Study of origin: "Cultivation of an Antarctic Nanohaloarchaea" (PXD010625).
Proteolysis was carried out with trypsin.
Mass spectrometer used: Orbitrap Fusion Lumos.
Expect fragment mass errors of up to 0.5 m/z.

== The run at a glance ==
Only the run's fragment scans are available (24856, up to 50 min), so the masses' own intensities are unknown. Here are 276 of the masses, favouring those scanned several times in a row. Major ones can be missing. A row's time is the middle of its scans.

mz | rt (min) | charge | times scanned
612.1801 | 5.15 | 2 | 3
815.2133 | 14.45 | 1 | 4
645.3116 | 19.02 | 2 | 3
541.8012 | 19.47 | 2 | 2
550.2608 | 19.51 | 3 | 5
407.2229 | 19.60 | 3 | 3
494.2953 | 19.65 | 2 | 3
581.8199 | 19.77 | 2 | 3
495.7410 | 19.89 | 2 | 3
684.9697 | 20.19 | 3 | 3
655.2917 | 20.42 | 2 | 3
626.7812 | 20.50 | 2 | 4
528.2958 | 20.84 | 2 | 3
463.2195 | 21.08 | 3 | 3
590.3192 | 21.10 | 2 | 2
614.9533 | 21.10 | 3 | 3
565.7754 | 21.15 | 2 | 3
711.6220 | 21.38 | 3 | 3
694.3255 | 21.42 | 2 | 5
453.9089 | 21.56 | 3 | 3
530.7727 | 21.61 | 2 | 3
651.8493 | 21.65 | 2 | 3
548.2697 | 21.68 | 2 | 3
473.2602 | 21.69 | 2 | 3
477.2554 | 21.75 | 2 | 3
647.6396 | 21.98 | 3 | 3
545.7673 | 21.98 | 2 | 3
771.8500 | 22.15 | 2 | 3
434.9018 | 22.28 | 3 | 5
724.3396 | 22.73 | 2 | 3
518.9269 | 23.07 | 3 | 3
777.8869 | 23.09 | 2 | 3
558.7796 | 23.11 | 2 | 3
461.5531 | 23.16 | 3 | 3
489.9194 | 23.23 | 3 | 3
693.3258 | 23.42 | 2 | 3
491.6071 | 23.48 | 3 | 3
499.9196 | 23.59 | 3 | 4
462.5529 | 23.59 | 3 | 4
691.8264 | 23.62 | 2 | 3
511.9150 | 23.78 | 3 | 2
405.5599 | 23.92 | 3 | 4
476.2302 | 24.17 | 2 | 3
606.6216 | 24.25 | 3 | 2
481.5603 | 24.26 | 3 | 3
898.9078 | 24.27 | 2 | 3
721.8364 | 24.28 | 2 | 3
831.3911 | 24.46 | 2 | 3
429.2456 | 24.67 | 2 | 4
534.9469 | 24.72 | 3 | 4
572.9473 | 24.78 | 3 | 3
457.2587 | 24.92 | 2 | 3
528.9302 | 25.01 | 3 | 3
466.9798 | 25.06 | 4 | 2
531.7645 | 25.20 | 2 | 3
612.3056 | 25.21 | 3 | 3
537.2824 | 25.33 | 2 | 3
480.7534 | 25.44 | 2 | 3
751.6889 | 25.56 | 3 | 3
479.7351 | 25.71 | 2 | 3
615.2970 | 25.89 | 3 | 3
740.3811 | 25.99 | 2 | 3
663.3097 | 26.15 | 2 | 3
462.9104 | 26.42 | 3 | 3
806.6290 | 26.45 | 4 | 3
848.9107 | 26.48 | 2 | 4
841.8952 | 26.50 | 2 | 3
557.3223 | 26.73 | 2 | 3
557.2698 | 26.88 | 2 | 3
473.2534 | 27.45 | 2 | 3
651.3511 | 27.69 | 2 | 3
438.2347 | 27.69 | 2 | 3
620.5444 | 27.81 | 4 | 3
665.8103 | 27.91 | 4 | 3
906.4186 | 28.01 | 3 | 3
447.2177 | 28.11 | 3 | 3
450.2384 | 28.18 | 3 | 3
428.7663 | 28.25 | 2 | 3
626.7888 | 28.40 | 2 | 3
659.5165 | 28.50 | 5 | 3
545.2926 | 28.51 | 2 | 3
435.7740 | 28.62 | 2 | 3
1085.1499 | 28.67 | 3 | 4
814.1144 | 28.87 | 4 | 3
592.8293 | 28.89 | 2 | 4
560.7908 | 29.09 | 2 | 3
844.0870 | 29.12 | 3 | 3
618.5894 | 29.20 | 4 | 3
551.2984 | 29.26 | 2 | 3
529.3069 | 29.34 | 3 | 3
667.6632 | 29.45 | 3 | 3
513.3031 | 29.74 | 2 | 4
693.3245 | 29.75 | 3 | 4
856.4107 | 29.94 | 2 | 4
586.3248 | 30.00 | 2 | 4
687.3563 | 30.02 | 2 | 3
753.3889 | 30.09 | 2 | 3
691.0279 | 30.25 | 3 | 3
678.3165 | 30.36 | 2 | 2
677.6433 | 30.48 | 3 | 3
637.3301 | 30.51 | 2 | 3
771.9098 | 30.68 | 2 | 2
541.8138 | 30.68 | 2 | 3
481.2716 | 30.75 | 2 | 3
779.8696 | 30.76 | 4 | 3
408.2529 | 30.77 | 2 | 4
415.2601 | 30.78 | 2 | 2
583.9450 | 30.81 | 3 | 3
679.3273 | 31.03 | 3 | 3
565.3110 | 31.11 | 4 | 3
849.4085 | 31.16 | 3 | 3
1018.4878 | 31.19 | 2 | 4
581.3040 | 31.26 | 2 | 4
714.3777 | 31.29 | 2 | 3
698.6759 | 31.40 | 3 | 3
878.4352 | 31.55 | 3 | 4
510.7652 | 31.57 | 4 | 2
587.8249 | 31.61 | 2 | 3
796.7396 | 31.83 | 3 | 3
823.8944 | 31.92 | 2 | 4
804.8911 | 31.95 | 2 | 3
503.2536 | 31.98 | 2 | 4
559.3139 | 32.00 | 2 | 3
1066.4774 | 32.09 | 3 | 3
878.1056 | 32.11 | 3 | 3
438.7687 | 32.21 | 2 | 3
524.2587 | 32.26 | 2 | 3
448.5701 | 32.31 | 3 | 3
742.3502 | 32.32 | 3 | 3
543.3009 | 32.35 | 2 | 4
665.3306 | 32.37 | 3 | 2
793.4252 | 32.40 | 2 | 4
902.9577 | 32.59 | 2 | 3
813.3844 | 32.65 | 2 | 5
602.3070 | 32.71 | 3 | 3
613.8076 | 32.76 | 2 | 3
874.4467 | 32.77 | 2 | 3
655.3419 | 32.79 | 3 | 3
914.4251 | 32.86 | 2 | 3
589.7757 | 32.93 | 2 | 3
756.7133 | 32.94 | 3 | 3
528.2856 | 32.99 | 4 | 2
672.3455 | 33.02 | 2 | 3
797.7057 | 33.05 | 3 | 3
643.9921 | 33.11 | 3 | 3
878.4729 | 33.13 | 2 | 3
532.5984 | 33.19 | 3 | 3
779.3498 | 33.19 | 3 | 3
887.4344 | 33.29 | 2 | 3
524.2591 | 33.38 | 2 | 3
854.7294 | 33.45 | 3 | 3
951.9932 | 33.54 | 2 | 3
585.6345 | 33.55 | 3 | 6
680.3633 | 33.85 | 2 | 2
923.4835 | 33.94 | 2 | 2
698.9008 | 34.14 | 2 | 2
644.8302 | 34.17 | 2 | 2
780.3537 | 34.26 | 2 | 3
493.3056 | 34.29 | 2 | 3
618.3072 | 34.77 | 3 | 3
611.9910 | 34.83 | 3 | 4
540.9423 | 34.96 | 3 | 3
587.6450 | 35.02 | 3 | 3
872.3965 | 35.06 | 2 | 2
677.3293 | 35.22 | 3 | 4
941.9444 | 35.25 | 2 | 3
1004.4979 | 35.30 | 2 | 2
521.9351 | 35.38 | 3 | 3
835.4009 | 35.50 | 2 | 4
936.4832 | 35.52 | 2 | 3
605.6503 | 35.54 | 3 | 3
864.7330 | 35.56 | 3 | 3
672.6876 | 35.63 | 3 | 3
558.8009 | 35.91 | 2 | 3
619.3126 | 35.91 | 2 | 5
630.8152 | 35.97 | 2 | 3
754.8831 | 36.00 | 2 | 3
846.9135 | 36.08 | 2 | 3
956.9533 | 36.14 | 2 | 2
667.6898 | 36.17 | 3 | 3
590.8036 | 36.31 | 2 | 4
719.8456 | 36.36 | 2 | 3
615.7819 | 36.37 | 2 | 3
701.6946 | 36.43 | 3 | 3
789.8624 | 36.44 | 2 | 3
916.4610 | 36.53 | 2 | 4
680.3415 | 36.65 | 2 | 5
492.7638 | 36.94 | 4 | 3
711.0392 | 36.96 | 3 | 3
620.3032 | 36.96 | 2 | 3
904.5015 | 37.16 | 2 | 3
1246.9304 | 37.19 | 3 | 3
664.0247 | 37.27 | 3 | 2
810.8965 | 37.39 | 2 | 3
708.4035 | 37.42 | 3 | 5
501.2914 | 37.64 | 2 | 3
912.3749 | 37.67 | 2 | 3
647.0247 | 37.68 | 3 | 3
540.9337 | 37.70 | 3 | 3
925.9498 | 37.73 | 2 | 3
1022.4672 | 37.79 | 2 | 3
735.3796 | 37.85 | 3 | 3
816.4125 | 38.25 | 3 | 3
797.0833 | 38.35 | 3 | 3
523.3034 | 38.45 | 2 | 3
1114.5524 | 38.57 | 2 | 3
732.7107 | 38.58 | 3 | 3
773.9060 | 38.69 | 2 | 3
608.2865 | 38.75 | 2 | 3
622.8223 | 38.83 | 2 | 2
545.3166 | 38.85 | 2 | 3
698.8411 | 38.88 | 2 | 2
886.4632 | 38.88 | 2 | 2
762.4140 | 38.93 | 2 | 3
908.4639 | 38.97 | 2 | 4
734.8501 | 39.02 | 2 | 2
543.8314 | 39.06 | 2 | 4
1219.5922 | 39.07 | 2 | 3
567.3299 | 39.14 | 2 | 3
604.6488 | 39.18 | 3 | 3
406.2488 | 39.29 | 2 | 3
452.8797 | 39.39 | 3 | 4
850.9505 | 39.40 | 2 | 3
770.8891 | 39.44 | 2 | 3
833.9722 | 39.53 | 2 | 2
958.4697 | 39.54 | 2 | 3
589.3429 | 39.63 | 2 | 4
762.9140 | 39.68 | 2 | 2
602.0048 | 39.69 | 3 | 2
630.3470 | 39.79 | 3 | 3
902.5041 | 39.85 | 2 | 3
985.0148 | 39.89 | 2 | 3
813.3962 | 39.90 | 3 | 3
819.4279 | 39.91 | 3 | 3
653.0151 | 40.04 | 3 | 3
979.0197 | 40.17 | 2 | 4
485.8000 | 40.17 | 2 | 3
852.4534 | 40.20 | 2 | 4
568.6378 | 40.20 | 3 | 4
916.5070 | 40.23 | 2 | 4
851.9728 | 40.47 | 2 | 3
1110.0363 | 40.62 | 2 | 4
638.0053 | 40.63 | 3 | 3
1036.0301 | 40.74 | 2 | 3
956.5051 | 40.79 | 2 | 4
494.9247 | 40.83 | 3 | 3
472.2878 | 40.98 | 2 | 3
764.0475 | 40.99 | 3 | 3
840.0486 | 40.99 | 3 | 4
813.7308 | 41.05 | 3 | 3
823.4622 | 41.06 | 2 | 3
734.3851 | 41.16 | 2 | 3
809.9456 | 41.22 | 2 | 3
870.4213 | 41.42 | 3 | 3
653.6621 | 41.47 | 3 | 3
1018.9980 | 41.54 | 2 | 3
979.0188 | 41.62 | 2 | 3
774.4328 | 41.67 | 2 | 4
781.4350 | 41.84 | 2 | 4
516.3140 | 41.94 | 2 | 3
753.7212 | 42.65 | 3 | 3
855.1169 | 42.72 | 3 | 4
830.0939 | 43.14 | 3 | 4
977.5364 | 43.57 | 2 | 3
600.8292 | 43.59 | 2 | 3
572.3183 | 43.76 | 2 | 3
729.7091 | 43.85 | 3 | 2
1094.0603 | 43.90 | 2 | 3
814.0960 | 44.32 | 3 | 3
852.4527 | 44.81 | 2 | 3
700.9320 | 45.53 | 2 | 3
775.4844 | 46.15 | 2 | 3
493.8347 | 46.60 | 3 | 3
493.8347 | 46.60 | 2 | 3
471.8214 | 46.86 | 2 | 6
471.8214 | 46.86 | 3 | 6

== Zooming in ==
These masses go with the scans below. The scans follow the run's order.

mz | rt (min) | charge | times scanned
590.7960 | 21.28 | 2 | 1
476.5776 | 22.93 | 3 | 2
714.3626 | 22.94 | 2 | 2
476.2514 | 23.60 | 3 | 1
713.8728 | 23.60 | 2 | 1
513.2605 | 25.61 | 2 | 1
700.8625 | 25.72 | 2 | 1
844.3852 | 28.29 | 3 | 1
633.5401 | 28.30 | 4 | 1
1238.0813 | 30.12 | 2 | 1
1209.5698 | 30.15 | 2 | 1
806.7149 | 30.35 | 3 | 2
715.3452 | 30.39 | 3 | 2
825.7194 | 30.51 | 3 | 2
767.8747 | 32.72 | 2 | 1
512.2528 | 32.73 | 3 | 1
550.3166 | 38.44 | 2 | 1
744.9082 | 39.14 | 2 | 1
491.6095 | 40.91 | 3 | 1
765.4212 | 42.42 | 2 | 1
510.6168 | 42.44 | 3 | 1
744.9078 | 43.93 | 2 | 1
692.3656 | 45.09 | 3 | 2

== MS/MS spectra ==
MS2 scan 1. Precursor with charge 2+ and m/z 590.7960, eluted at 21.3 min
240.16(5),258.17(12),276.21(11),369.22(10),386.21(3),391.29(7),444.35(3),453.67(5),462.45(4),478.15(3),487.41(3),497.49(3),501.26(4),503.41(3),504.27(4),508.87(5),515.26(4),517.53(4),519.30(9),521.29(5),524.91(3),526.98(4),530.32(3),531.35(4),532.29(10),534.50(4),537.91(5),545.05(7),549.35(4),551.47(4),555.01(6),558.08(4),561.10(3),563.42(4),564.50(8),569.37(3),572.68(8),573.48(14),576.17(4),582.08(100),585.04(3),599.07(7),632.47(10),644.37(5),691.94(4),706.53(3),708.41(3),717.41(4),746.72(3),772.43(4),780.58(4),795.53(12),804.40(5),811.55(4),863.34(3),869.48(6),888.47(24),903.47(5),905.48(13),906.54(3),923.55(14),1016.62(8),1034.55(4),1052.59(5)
Fragment matches: 240.16 is b2-H2O, 258.17 is b2, 276.21 is y2, 369.22 is b3-NH3, 386.21 is b3, 391.29 is y3, 501.26 is y4-H2O, 519.30 is y4, 521.29 is a4, 531.35 is b4-H2O, 532.29 is b4-NH3, 549.35 is b4, 582.08 is prec-H2O²⁺, 632.47 is y5, 644.37 is b5-H2O, 772.43 is b6-H2O, 795.53 is y6, 888.47 is b7-NH3, 905.48 is b7, 923.55 is y7, 1016.62 is b8-H2O, 1052.59 is y8
Candidate sequences: {"QEQYLKDEK": 0.99}

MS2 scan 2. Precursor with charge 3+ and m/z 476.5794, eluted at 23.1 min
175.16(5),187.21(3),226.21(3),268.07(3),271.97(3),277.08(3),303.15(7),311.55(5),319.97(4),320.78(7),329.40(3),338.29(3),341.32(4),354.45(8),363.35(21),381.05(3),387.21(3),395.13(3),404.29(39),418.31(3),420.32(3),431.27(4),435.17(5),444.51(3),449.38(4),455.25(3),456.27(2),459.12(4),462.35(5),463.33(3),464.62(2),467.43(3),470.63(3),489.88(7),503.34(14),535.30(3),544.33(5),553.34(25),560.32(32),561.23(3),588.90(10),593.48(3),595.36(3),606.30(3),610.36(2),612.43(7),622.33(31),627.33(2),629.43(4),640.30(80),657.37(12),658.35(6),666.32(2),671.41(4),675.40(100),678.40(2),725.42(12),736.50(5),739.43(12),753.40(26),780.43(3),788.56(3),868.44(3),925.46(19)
Fragment matches: 175.16 is y1, 303.15 is y2, 320.78 is b6²⁺, 338.29 is y6²⁺, 341.32 is b3, 387.21 is y3-NH3, 404.29 is y3, 503.34 is y4, 544.33 is y10²⁺, 553.34 is b5, 560.32 is y5, 561.23 is y5 isotope, 622.33 is y11²⁺, 627.33 is b12²⁺, 640.30 is b6, 657.37 is y6-H2O, 675.40 is y6, 725.42 is a7, 753.40 is b7, 788.56 is y7, 868.44 is b8, 925.46 is b9
Candidate sequences: {"SPRPDSLN(+0.98)GVTQR": 0.99}

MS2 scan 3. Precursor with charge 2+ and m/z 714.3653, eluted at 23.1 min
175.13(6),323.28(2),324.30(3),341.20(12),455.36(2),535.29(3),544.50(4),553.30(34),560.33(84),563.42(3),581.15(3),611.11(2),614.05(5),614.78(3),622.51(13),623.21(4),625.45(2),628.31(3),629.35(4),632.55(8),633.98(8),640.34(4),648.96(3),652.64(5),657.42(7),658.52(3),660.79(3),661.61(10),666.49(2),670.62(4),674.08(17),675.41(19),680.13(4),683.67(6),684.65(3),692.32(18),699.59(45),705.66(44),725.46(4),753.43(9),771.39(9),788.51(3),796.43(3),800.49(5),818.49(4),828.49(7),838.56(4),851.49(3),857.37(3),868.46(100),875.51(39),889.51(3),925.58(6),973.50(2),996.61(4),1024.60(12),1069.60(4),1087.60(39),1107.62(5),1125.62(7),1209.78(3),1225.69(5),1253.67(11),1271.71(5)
The same neutral mass as scan 2, in a different charge state and at about the same time. Shared peaks include that scan's b8, b9, y1, y5, y6, y7, y10²⁺ and y11²⁺.
Fragment matches: 175.13 is y1, 323.28 is b3-H2O, 324.30 is b3-NH3, 341.20 is b3, 535.29 is b5-H2O, 544.50 is y10²⁺, 553.30 is b5, 560.33 is y5, 622.51 is y11²⁺, 640.34 is b6, 657.42 is y6-H2O, 658.52 is y6-H2O isotope, 675.41 is y6, 705.66 is prec-H2O²⁺, 725.46 is a7, 753.43 is b7, 771.39 is y7-NH3, 788.51 is y7, 851.49 is b8-NH3, 868.46 is b8, 875.51 is y8, 925.58 is b9, 973.50 is y9-NH3, 996.61 is a10, 1024.60 is b10, 1069.60 is y10-H2O, 1087.60 is y10, 1107.62 is b11-H2O, 1125.62 is b11, 1253.67 is b12
Candidate sequences: {"SPRPDSLN(+0.98)GVTQR": 0.99}

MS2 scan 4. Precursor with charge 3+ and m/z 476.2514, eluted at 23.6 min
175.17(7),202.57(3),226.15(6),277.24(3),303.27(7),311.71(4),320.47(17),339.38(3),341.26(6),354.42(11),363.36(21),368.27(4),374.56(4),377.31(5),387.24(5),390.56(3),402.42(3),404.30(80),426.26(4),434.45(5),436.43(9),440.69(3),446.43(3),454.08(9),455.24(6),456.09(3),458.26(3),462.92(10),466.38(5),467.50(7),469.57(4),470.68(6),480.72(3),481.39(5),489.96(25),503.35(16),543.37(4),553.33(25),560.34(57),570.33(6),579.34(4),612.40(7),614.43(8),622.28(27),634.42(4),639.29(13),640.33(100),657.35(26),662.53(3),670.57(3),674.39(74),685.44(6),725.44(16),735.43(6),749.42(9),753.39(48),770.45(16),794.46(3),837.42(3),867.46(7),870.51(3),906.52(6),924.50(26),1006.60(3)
Compared with scan 3, this peptide measures about 0.98 Da lighter. The peaks in common include that scan's b3, b5, b6, b7, y1 and y5.
Fragment matches: 175.17 is y1, 303.27 is y2, 320.47 is b6²⁺, 341.26 is b3, 377.31 is b7²⁺, 387.24 is y3-NH3, 404.30 is y3, 434.45 is b8²⁺, 454.08 is b9-H2O²⁺ or b9-NH3²⁺, 462.92 is b9²⁺, 503.35 is y4, 543.37 is y5-NH3, 553.33 is b5, 560.34 is y5, 622.28 is y11²⁺ or b6-H2O, 640.33 is b6, 657.35 is y6-NH3, 670.57 is y12²⁺, 674.39 is y6, 725.44 is a7, 735.43 is b7-H2O, 753.39 is b7, 770.45 is y7-NH3, 867.46 is b8, 906.52 is b9-H2O, 924.50 is b9
Candidate sequences: {"SPRPDSLNGVTQR": 0.99}

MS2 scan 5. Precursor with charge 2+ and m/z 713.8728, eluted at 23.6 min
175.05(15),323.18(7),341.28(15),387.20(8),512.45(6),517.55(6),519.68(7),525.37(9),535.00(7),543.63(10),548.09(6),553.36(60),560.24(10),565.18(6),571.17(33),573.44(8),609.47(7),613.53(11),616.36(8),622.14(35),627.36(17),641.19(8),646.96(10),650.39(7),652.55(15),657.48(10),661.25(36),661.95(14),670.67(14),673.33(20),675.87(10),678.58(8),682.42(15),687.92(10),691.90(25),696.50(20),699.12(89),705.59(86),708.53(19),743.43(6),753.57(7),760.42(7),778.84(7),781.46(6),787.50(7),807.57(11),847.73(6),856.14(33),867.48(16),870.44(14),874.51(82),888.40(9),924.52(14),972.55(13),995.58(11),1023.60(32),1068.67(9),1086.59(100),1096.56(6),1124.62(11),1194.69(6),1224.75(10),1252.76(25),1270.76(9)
Same neutral mass as scan 4, at another charge and at about the same time. Recurring here: that scan's b3, b5, b7, b8, b9, y1, y5 and y12²⁺.
Fragment matches: 175.05 is y1, 323.18 is b3-H2O, 341.28 is b3, 387.20 is y3-NH3, 512.45 is b10²⁺, 525.37 is a5, 535.00 is y10-H2O²⁺, 553.36 is b5, 560.24 is y5, 622.14 is y11²⁺, 657.48 is y6-NH3, 670.67 is y12²⁺, 753.57 is b7, 787.50 is y7, 867.48 is b8, 874.51 is y8, 924.52 is b9, 972.55 is y9-NH3, 995.58 is a10, 1023.60 is b10, 1068.67 is y10-H2O, 1086.59 is y10, 1096.56 is a11, 1124.62 is b11, 1224.75 is y11-H2O, 1252.76 is b12
Candidate sequences: {"SPRPDSLNGVTQR": 0.99}

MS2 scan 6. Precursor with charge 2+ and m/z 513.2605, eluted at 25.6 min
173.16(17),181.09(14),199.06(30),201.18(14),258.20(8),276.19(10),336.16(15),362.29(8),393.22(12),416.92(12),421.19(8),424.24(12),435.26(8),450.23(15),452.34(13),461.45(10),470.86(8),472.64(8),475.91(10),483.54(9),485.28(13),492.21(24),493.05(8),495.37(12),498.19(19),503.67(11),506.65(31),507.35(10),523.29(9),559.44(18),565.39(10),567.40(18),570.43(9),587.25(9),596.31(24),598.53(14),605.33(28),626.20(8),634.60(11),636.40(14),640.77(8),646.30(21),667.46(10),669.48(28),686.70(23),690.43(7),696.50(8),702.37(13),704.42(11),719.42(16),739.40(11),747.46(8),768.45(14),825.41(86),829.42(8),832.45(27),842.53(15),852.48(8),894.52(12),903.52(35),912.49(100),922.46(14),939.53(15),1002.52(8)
Fragment matches: 173.16 is a2, 201.18 is b2, 276.19 is y2, 421.19 is b4, 492.21 is y4, 493.05 is y4 isotope, 605.33 is y5, 768.45 is y6, 825.41 is y7, 912.49 is y8
Candidate sequences: {"LSGYITDEK": 0.95}

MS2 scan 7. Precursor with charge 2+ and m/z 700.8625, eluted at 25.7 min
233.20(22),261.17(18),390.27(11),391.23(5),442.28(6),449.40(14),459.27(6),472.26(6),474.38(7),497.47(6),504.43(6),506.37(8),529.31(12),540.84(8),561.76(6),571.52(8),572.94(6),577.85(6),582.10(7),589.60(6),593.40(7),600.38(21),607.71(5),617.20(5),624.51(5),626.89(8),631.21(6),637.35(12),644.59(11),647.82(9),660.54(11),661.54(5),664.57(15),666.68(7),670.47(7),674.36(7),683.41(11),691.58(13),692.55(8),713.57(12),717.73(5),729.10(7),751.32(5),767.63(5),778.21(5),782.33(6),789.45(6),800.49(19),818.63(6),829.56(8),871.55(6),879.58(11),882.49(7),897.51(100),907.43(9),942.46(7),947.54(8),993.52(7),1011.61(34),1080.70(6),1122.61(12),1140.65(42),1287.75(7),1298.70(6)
Fragment matches: 233.20 is a2, 261.17 is b2, 390.27 is b3, 442.28 is y4, 449.40 is y9²⁺, 504.43 is b4, 506.37 is y10²⁺, 529.31 is y5, 600.38 is y6, 644.59 is y12²⁺, 670.47 is b6-H2O, 713.57 is y7, 800.49 is y8, 879.58 is y9-H2O, 897.51 is y9, 942.46 is b9-NH3, 993.52 is y10-H2O, 1011.61 is y10, 1122.61 is y11-H2O, 1140.65 is y11, 1287.75 is y12
Candidate sequences: {"LFENPSIASHASK": 0.99}

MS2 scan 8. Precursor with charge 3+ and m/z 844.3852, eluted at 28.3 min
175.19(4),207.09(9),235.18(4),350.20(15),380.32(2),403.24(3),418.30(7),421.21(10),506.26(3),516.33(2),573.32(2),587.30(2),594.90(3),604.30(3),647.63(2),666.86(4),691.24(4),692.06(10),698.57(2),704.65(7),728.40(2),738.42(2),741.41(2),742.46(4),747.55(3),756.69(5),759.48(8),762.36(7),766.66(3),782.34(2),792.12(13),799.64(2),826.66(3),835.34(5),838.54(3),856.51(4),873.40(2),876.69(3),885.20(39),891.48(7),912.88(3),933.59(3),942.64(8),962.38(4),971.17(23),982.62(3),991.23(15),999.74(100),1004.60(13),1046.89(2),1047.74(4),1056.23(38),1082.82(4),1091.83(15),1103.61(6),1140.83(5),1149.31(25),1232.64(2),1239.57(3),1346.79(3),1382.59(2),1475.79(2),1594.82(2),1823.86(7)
Fragment matches: 175.19 is y1, 207.09 is a2, 235.18 is b2, 350.20 is b3, 421.21 is b4, 506.26 is a5, 516.33 is b5-H2O, 573.32 is b6-H2O, 666.86 is y20³⁺, 692.06 is y13²⁺, 741.41 is y6-H2O, 747.55 is y14-H2O²⁺, 756.69 is y14²⁺, 759.48 is y6, 792.12 is y15²⁺, 838.54 is prec-H2O³⁺, 885.20 is y17²⁺, 933.59 is y18-H2O²⁺, 942.64 is y18²⁺, 971.17 is y19²⁺, 999.74 is y20²⁺, 1056.23 is y21²⁺, 1091.83 is y22²⁺, 1149.31 is y23²⁺, 1382.59 is y13
Candidate sequences: {"SFDALGGDGEAEGHSGAVDAERLDR": 0.99}

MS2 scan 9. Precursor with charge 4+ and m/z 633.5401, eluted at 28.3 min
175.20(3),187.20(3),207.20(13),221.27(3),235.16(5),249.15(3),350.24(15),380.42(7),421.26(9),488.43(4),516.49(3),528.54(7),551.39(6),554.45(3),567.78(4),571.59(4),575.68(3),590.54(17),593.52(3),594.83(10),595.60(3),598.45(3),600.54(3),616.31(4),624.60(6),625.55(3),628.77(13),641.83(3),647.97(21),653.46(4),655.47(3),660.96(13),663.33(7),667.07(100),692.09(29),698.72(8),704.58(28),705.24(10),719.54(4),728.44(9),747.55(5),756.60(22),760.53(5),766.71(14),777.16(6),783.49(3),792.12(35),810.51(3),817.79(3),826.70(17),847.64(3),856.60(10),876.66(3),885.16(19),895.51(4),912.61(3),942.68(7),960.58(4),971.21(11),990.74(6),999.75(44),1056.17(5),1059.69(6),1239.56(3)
The same neutral mass as scan 8, at another charge and at about the same time. Recurring here: scan 8's y13²⁺, y14²⁺, y15²⁺, y17²⁺, y18²⁺, y19²⁺, y20²⁺ and y20³⁺.
Fragment matches: 175.20 is y1, 207.20 is a2, 235.16 is b2, 350.24 is b3, 380.42 is y6²⁺, 421.26 is b4, 551.39 is y10²⁺, 590.54 is y17³⁺, 594.83 is b13-H2O²⁺ or y11²⁺, 628.77 is y18³⁺, 647.97 is y19³⁺, 660.96 is y20-H2O³⁺, 667.07 is y20³⁺, 692.09 is y13²⁺, 704.58 is y21³⁺ or b22-H2O³⁺, 728.44 is y22³⁺, 756.60 is y14²⁺, 766.71 is y23³⁺, 792.12 is y15²⁺, 856.60 is y16²⁺, 885.16 is y17²⁺, 942.68 is y18²⁺, 971.21 is y19²⁺, 999.75 is y20²⁺
Candidate sequences: {"SFDALGGDGEAEGHSGAVDAERLDR": 0.99}

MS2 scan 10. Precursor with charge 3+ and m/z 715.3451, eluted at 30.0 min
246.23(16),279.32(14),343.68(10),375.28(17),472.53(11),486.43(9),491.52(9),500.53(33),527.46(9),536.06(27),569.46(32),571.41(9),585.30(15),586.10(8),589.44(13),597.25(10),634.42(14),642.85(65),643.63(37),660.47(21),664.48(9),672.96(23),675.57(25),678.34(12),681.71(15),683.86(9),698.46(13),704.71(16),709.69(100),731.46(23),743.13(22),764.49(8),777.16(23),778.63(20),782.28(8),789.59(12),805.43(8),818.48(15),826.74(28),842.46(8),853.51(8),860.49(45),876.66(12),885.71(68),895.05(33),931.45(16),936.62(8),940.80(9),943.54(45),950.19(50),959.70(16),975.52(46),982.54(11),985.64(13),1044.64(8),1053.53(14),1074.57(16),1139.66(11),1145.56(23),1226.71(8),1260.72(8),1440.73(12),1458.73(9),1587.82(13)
Fragment matches: 246.23 is y2, 279.32 is b4²⁺, 343.68 is b5²⁺, 375.28 is y3, 500.53 is b8²⁺, 536.06 is b9²⁺, 571.41 is y5-H2O, 585.30 is b10²⁺, 589.44 is y5, 642.85 is b11²⁺, 660.47 is y6, 664.48 is y13-H2O²⁺, 698.46 is b12-H2O²⁺, 709.69 is prec-H2O³⁺, 731.46 is y7, 743.13 is b13²⁺, 778.63 is b14²⁺, 842.46 is y8-H2O, 853.51 is b7-NH3, 860.49 is y8, 876.66 is b16-H2O²⁺, 885.71 is b16²⁺, 950.19 is b17²⁺, 975.52 is y9, 982.54 is b8-NH3, 985.64 is b18²⁺, 1053.53 is b9-NH3, 1074.57 is y10, 1145.56 is y11, 1440.73 is y14-H2O, 1458.73 is y14, 1587.82 is y15
Candidate sequences: {"ERRDELAEAVDEAAVDEAR": 0.99}

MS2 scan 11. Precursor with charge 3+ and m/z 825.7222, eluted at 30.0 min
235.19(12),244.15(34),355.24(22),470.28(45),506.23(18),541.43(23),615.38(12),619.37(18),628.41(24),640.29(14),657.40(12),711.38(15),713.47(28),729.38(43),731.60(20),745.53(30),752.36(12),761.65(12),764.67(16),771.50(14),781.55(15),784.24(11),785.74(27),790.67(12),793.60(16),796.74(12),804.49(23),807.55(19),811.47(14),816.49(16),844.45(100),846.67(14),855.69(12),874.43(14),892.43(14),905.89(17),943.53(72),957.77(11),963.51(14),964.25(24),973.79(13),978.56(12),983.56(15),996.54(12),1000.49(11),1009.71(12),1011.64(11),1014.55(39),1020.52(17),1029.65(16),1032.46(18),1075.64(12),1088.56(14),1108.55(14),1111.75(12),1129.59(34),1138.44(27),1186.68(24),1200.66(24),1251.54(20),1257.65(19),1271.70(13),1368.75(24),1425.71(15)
Fragment matches: 235.19 is b2, 244.15 is y2, 355.24 is y3-H2O, 470.28 is y4, 506.23 is b5, 541.43 is y5, 619.37 is b6, 628.41 is y6, 711.38 is y7-H2O, 713.47 is y14²⁺, 729.38 is y7, 731.60 is b15²⁺, 816.49 is b17²⁺, 844.45 is y8, 892.43 is b9, 943.53 is y9, 963.51 is b10, 996.54 is y10-H2O, 1014.55 is y10, 1032.46 is b11-H2O, 1129.59 is b12-H2O, 1186.68 is y11, 1257.65 is y12, 1425.71 is y14
Candidate sequences: {"AYAEALESGASPAAD(+57.02)AVDTSAPEPK": 0.65}

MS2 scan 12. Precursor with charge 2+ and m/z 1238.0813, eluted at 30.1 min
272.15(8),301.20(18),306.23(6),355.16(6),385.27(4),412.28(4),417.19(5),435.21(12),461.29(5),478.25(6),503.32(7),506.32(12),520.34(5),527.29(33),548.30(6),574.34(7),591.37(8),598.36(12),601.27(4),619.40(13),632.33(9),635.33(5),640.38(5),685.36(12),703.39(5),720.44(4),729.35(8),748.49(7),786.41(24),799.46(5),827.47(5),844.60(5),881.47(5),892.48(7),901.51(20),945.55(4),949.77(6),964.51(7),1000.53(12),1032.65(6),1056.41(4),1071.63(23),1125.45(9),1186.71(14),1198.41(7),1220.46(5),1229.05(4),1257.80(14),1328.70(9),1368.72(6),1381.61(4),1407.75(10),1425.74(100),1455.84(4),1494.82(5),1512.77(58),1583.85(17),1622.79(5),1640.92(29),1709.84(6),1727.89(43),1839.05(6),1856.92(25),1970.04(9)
Fragment matches: 301.20 is y2, 306.23 is b3, 412.28 is y3-H2O, 417.19 is b4-H2O, 435.21 is b4, 478.25 is a5, 506.32 is b5, 527.29 is y4, 591.37 is a6, 598.36 is y5, 601.27 is b6-H2O, 619.40 is b6, 685.36 is y6, 720.44 is a7, 748.49 is b7, 786.41 is y7, 892.48 is b9, 901.51 is y8, 945.55 is b10-H2O, 1000.53 is y9, 1032.65 is b11-H2O, 1071.63 is y10, 1186.71 is y11, 1229.05 is prec-H2O²⁺, 1257.80 is y12, 1328.70 is y13, 1407.75 is y14-H2O, 1425.74 is y14, 1494.82 is y15-H2O, 1512.77 is y15, 1583.85 is y16, 1622.79 is y17-H2O, 1640.92 is y17, 1709.84 is y18-H2O, 1727.89 is y18, 1839.05 is y19-H2O, 1856.92 is y19, 1970.04 is y20
Candidate sequences: {"AYAEALESGASPAADAVDTSAPEPK(+57.02)": 0.25, "AYAEALESGASPAADAVDTSAPE(+57.02)PK": 0.25}
Localization is not certain.

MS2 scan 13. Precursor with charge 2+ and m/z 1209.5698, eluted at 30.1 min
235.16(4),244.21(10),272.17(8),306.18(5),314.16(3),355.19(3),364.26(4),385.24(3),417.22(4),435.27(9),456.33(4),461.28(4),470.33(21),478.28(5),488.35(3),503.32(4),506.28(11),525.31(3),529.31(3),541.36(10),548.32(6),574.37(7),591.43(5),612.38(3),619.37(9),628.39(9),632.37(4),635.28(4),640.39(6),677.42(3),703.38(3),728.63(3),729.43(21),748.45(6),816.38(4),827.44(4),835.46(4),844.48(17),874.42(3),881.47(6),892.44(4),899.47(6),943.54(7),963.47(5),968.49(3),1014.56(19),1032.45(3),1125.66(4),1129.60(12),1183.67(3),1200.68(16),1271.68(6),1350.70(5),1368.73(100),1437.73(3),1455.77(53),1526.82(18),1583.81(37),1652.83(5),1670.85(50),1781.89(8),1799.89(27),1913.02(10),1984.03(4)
Fragment matches: 235.16 is b2, 244.21 is y2, 306.18 is b3, 355.19 is y3-H2O, 417.22 is b4-H2O, 435.27 is b4, 470.33 is y4, 478.28 is a5, 488.35 is b5-H2O, 506.28 is b5, 541.36 is y5, 591.43 is a6, 619.37 is b6, 628.39 is y6, 728.63 is y15²⁺, 729.43 is y7, 748.45 is b7, 827.44 is y8-NH3, 835.46 is b8, 844.48 is y8, 874.42 is b9-H2O, 892.44 is b9, 943.54 is y9, 963.47 is b10, 1014.56 is y10, 1032.45 is b11-H2O, 1129.60 is y11, 1183.67 is y12-NH3, 1350.70 is y14-H2O, 1368.73 is y14, 1437.73 is y15-H2O, 1455.77 is y15, 1526.82 is y16, 1583.81 is y17, 1652.83 is y18-H2O, 1670.85 is y18, 1781.89 is y19-H2O, 1799.89 is y19, 1913.02 is y20, 1984.03 is y21
Candidate sequences: {"AYAEALESGASPAADAVDTSAPEPK": 0.99}

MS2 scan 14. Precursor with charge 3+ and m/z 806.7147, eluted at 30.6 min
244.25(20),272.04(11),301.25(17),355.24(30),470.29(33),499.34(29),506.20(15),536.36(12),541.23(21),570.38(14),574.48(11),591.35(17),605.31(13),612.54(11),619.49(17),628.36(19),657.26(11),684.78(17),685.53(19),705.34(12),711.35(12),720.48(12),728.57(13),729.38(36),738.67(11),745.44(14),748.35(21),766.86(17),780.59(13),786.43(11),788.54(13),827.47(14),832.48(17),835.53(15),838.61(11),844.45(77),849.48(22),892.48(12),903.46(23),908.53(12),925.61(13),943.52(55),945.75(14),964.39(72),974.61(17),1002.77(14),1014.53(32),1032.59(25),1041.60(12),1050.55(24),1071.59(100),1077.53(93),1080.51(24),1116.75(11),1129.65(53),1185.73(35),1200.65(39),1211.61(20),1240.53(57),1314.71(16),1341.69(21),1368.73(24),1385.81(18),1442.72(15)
The same neutral mass as scan 13, at another charge and at about the same time. The peaks in common include scan 13's y6, y7, y8, y9, y10, y11, y14 and y15²⁺.
Fragment matches: 244.25 is y2, 355.24 is y3-H2O, 470.29 is y4, 506.20 is b5, 541.23 is y5, 574.48 is b12²⁺, 591.35 is a6, 619.49 is b6, 628.36 is y6, 684.78 is y14²⁺, 728.57 is y15²⁺, 729.38 is y7, 738.67 is b16²⁺, 748.35 is b7, 835.53 is b8, 844.45 is y8, 892.48 is b9, 943.52 is y9, 1014.53 is y10, 1032.59 is b11-H2O, 1050.55 is b11, 1129.65 is y11, 1200.65 is y12, 1368.73 is y14
Candidate sequences: {"AYAEALESGASPAADAVDTSAPEPK": 0.99}

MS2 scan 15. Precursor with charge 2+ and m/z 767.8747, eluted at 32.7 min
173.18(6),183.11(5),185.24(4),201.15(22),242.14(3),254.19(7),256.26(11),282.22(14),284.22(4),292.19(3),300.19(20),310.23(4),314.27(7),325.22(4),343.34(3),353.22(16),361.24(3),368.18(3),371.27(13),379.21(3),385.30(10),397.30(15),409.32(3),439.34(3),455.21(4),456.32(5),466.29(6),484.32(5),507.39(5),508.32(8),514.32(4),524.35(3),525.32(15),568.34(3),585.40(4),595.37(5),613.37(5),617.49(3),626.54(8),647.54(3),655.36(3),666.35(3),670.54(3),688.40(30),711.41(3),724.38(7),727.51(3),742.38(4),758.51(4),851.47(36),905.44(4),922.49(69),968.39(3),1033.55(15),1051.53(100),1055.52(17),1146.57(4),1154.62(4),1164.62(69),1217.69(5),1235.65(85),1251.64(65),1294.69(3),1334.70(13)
Fragment matches: 173.18 is a2, 183.11 is b2-H2O, 201.15 is b2, 282.22 is b3-H2O, 292.19 is y2-H2O, 300.19 is b3, 310.23 is y2, 343.34 is a4, 353.22 is b4-H2O, 371.27 is b4, 379.21 is y3-H2O, 397.30 is y3, 456.32 is a5, 466.29 is b5-H2O, 484.32 is b5, 507.39 is y4-H2O, 508.32 is y4-NH3, 525.32 is y4, 585.40 is a6, 595.37 is b6-H2O, 613.37 is b6, 666.35 is b7-H2O, 688.40 is y5, 851.47 is y6, 905.44 is y7-NH3, 922.49 is y7, 1033.55 is y8-H2O, 1051.53 is y8, 1146.57 is y9-H2O, 1164.62 is y9, 1217.69 is y10-H2O, 1235.65 is y10, 1334.70 is y11
Candidate sequences: {"EAVALQ(+0.98)AYYQSYK": 0.99}

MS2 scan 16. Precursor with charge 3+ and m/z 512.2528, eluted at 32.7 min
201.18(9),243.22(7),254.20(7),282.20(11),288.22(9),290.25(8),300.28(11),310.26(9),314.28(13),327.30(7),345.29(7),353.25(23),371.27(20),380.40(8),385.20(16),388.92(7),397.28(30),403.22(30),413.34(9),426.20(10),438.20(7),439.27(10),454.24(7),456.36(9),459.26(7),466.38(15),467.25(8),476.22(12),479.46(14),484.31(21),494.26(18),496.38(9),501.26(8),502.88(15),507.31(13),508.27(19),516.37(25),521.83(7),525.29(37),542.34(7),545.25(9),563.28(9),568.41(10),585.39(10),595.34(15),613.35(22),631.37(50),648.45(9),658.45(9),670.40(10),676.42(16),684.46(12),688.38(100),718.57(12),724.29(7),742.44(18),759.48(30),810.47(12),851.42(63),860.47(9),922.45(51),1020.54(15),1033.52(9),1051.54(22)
The same neutral mass as scan 15, at another charge and at about the same time. Recurring here: that scan's b5, y2, y3, y4, y5, y6, y7 and y8.
Fragment matches: 201.18 is b2, 282.20 is b3-H2O, 300.28 is b3, 310.26 is y2, 353.25 is b4-H2O, 371.27 is b4, 397.28 is y3, 426.20 is y6²⁺, 466.38 is b5-H2O, 484.31 is b5, 507.31 is y4-H2O, 508.27 is y4-NH3, 525.29 is y4, 595.34 is b6-H2O, 613.35 is b6 or b11²⁺, 684.46 is b7, 688.38 is y5, 851.42 is y6, 922.45 is y7, 1033.52 is y8-H2O, 1051.54 is y8
Candidate sequences: {"EAVALQ(+0.98)AYYQSYK": 0.99}

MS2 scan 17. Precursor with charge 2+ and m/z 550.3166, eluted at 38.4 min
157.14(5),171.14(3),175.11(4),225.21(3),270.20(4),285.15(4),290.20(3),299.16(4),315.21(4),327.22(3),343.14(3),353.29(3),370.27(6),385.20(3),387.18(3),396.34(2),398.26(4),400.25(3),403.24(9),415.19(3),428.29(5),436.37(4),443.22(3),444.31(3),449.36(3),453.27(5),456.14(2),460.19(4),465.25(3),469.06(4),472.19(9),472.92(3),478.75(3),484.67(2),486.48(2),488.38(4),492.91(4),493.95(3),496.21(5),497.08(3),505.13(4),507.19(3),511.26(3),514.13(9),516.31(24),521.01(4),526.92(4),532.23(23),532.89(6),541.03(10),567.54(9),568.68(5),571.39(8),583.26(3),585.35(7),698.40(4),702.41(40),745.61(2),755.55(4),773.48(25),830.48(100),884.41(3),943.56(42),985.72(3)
Fragment matches: 175.11 is y1, 270.20 is b3, 290.20 is y2, 299.16 is a4, 327.22 is b4, 370.27 is a5, 385.20 is y3-H2O, 398.26 is b5, 403.24 is y3, 472.19 is y8²⁺, 516.31 is y4, 702.41 is y5, 773.48 is y6, 830.48 is y7, 943.56 is y8
Candidate sequences: {"GVLGAWILDR": 0.99}

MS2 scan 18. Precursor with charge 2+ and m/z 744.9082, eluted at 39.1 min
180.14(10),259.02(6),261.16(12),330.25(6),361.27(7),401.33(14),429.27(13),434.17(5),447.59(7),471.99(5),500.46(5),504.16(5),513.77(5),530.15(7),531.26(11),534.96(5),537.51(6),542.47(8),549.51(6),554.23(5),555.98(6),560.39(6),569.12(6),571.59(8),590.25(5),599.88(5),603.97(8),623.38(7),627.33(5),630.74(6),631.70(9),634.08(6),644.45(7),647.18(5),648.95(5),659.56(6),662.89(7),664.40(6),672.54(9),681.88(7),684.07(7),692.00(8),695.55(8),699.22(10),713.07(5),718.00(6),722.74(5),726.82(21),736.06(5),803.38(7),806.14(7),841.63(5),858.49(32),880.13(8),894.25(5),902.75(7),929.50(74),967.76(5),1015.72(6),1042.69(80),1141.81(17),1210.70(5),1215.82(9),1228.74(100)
Fragment matches: 261.16 is b2, 330.25 is b3-H2O, 401.33 is y3, 429.27 is b4-H2O, 542.47 is b5-H2O, 560.39 is b5, 627.33 is y5-NH3, 644.45 is y5, 736.06 is prec-H2O²⁺, 858.49 is y7, 929.50 is y8, 1042.69 is y9, 1141.81 is y10, 1210.70 is y11-H2O, 1228.74 is y11
Candidate sequences: {"LM(+15.99)SVIADVNELIR": 0.99}

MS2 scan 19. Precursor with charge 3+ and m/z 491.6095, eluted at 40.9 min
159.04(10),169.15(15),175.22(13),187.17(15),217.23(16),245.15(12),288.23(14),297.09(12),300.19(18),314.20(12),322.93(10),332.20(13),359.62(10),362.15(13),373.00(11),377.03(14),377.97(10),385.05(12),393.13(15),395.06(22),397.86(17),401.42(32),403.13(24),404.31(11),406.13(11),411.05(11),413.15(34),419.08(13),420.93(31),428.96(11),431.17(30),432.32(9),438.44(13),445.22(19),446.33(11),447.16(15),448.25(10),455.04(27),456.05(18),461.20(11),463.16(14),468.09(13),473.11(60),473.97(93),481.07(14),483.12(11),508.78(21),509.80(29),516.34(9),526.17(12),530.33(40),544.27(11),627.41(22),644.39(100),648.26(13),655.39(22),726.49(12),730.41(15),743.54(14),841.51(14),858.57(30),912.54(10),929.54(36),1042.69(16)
Relative to scan 18, the neutral mass is about 16.00 Da lighter. The peaks in common include that scan's y3, y5, y7, y8 and y9. Moved by the same mass: that scan's b2 to 245.15, b5 to 544.27.
Fragment matches: 175.22 is y1, 217.23 is a2, 245.15 is b2, 288.23 is y2, 314.20 is b3-H2O, 322.93 is y5²⁺, 332.20 is b3, 401.42 is y3, 413.15 is b4-H2O, 420.93 is y7-H2O²⁺, 431.17 is b4, 432.32 is b4 isotope, 530.33 is y4, 544.27 is b5, 627.41 is y5-NH3, 644.39 is y5, 730.41 is b7, 743.54 is y6, 858.57 is y7, 929.54 is y8, 1042.69 is y9
Candidate sequences: {"LMSVIADVNELIR": 0.99}

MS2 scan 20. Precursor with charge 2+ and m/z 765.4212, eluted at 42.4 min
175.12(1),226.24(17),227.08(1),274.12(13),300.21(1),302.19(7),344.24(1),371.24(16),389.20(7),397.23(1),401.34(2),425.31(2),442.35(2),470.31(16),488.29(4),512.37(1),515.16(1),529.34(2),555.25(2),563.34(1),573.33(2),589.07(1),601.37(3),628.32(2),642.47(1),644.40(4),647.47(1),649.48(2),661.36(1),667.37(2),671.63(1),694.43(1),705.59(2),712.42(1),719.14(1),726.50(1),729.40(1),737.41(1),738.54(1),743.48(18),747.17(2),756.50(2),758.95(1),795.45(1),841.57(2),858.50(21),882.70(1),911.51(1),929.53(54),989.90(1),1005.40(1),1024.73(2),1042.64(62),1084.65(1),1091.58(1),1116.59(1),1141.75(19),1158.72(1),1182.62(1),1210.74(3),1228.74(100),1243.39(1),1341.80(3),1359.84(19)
Relative to scan 19, this peptide measures about 57.02 Da heavier. Recurring here: scan 19's y5, y6, y7, y8 and y9. Moved by the same mass: scan 19's b2 to 302.19, b3 to 389.20, b4 to 488.29, b5 to 601.37.
Fragment matches: 274.12 is a2, 302.19 is b2, 371.24 is b3-H2O, 389.20 is b3, 470.31 is b4-H2O, 488.29 is b4, 601.37 is b5, 644.40 is y5, 743.48 is y6, 756.50 is prec-H2O²⁺, 858.50 is y7, 929.53 is y8, 1024.73 is y9-H2O, 1042.64 is y9, 1141.75 is y10, 1210.74 is y11-H2O, 1228.74 is y11, 1341.80 is y12-H2O, 1359.84 is y12
Candidate sequences: {"(+57.02)-LMSVIADVNELIR": 0.70, "LM(+57.02)SVIADVNELIR": 0.10}
Localization is not certain.

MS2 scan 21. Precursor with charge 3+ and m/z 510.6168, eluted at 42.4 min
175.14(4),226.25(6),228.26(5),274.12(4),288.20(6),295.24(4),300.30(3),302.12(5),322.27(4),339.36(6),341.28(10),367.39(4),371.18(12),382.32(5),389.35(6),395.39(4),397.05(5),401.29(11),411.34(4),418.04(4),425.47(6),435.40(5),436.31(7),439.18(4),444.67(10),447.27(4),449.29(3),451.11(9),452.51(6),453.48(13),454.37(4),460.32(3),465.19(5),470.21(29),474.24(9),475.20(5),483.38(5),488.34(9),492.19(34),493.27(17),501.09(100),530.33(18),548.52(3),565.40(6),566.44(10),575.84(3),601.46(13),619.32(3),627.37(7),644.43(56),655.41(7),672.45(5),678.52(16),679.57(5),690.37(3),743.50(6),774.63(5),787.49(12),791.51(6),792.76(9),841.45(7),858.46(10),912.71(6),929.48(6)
Relative to scan 19, this peptide measures about 57.02 Da heavier. Shared peaks include scan 19's y1, y2, y3, y4, y5, y6, y7 and y8. Shifted by that mass: scan 19's b2 to 302.12, b3 to 389.35, b4 to 488.34, b5 to 601.46, b7 to 787.49.
Fragment matches: 175.14 is y1, 288.20 is y2, 302.12 is b2, 371.18 is b3-H2O, 389.35 is b3, 401.29 is y3, 470.21 is b4-H2O, 488.34 is b4, 492.19 is b9-H2O²⁺, 501.09 is b9²⁺, 530.33 is y4, 565.40 is b10²⁺, 601.46 is b5, 627.37 is y5-NH3, 644.43 is y5, 672.45 is b6, 678.52 is b12²⁺, 743.50 is y6, 787.49 is b7, 858.46 is y7, 929.48 is y8
Candidate sequences: {"(+57.02)-LMSVIADVNELIR": 0.55, "LM(+57.02)SVIADVNELIR": 0.15}
Localization is not certain.

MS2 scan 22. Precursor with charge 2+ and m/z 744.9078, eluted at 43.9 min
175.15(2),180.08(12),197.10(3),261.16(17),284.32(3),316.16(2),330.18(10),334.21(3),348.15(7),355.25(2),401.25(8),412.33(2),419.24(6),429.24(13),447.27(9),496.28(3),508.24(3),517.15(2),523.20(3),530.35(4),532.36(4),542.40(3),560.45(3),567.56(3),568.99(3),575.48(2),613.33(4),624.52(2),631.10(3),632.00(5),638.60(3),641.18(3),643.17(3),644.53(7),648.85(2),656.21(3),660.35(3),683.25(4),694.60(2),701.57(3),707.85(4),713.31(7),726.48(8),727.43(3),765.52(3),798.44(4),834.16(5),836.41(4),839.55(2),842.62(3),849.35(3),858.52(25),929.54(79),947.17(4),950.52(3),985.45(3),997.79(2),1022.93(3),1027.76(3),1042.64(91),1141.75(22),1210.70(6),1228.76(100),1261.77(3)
Same precursor as scan 18, but 5 min later. Recurring here: scan 18's b5, y3, y5, y7, y8, y9, y10 and y11.
Fragment matches: 175.15 is y1, 261.16 is b2, 330.18 is b3-H2O, 348.15 is b3, 401.25 is y3, 419.24 is a4, 429.24 is b4-H2O, 447.27 is b4, 530.35 is y4, 532.36 is a5, 542.40 is b5-H2O, 560.45 is b5, 613.33 is b6-H2O, 644.53 is y5, 726.48 is y6-NH3, 727.43 is y6-NH3 isotope, 858.52 is y7, 929.54 is y8, 1042.64 is y9, 1141.75 is y10, 1210.70 is y11-H2O, 1228.76 is y11
Candidate sequences: {"LM(+15.99)SVIADVNELIR": 0.99}

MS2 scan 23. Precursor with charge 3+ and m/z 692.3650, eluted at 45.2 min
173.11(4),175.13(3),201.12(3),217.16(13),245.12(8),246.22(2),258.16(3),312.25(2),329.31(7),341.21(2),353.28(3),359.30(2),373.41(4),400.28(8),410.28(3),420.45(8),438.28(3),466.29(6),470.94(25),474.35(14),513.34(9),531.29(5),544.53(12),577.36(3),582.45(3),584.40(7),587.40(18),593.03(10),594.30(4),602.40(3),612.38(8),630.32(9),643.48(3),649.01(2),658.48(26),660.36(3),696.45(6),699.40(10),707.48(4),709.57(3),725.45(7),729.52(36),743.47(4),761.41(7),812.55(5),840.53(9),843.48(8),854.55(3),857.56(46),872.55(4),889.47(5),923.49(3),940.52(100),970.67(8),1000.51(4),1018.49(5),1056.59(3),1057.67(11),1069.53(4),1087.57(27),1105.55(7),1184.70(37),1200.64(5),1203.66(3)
Fragment matches: 175.13 is y1, 341.21 is b4-H2O, 359.30 is b4, 373.41 is y3, 474.35 is y4, 513.34 is b6-H2O, 531.29 is b6, 544.53 is b11-H2O²⁺, 587.40 is y5, 602.40 is a7, 612.38 is b7-H2O, 630.32 is b7, 658.48 is y6, 709.57 is b14²⁺, 729.52 is y7, 743.47 is b8-H2O, 761.41 is b8, 840.53 is y8-NH3, 857.56 is y8, 889.47 is b9, 970.67 is y9, 1000.51 is b10-H2O, 1018.49 is b10, 1057.67 is y10, 1087.57 is b11-H2O, 1105.55 is b11, 1200.64 is b12-H2O
Candidate sequences: {"TGSLGDVMQESIQAALTVVR": 0.99}

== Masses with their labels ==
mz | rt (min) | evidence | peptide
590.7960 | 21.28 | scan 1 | QEQYLKDEK
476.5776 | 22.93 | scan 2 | SPRPDSLN(+0.98)GVTQR
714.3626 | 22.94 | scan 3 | SPRPDSLN(+0.98)GVTQR
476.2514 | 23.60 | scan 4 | SPRPDSLNGVTQR
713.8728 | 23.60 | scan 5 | SPRPDSLNGVTQR
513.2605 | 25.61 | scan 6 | LSGYITDEK
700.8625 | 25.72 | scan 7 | LFENPSIASHASK
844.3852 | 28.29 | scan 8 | SFDALGGDGEAEGHSGAVDAERLDR
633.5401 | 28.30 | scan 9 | SFDALGGDGEAEGHSGAVDAERLDR
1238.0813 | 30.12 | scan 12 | AYAEALESGASPAADAVDTSAPEPK(+57.02) (only a guess)
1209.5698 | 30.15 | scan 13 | AYAEALESGASPAADAVDTSAPEPK
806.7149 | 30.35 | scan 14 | AYAEALESGASPAADAVDTSAPEPK
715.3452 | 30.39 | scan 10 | ERRDELAEAVDEAAVDEAR
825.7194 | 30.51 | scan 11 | AYAEALESGASPAAD(+57.02)AVDTSAPEPK (uncertain)
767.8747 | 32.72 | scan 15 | EAVALQ(+0.98)AYYQSYK
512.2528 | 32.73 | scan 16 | EAVALQ(+0.98)AYYQSYK
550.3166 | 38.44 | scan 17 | GVLGAWILDR
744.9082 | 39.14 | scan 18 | LM(+15.99)SVIADVNELIR
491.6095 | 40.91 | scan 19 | LMSVIADVNELIR
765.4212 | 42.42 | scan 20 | (+57.02)-LMSVIADVNELIR (uncertain)
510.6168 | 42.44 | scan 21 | (+57.02)-LMSVIADVNELIR (uncertain)
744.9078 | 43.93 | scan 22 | LM(+15.99)SVIADVNELIR
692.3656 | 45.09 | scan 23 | TGSLGDVMQESIQAALTVVR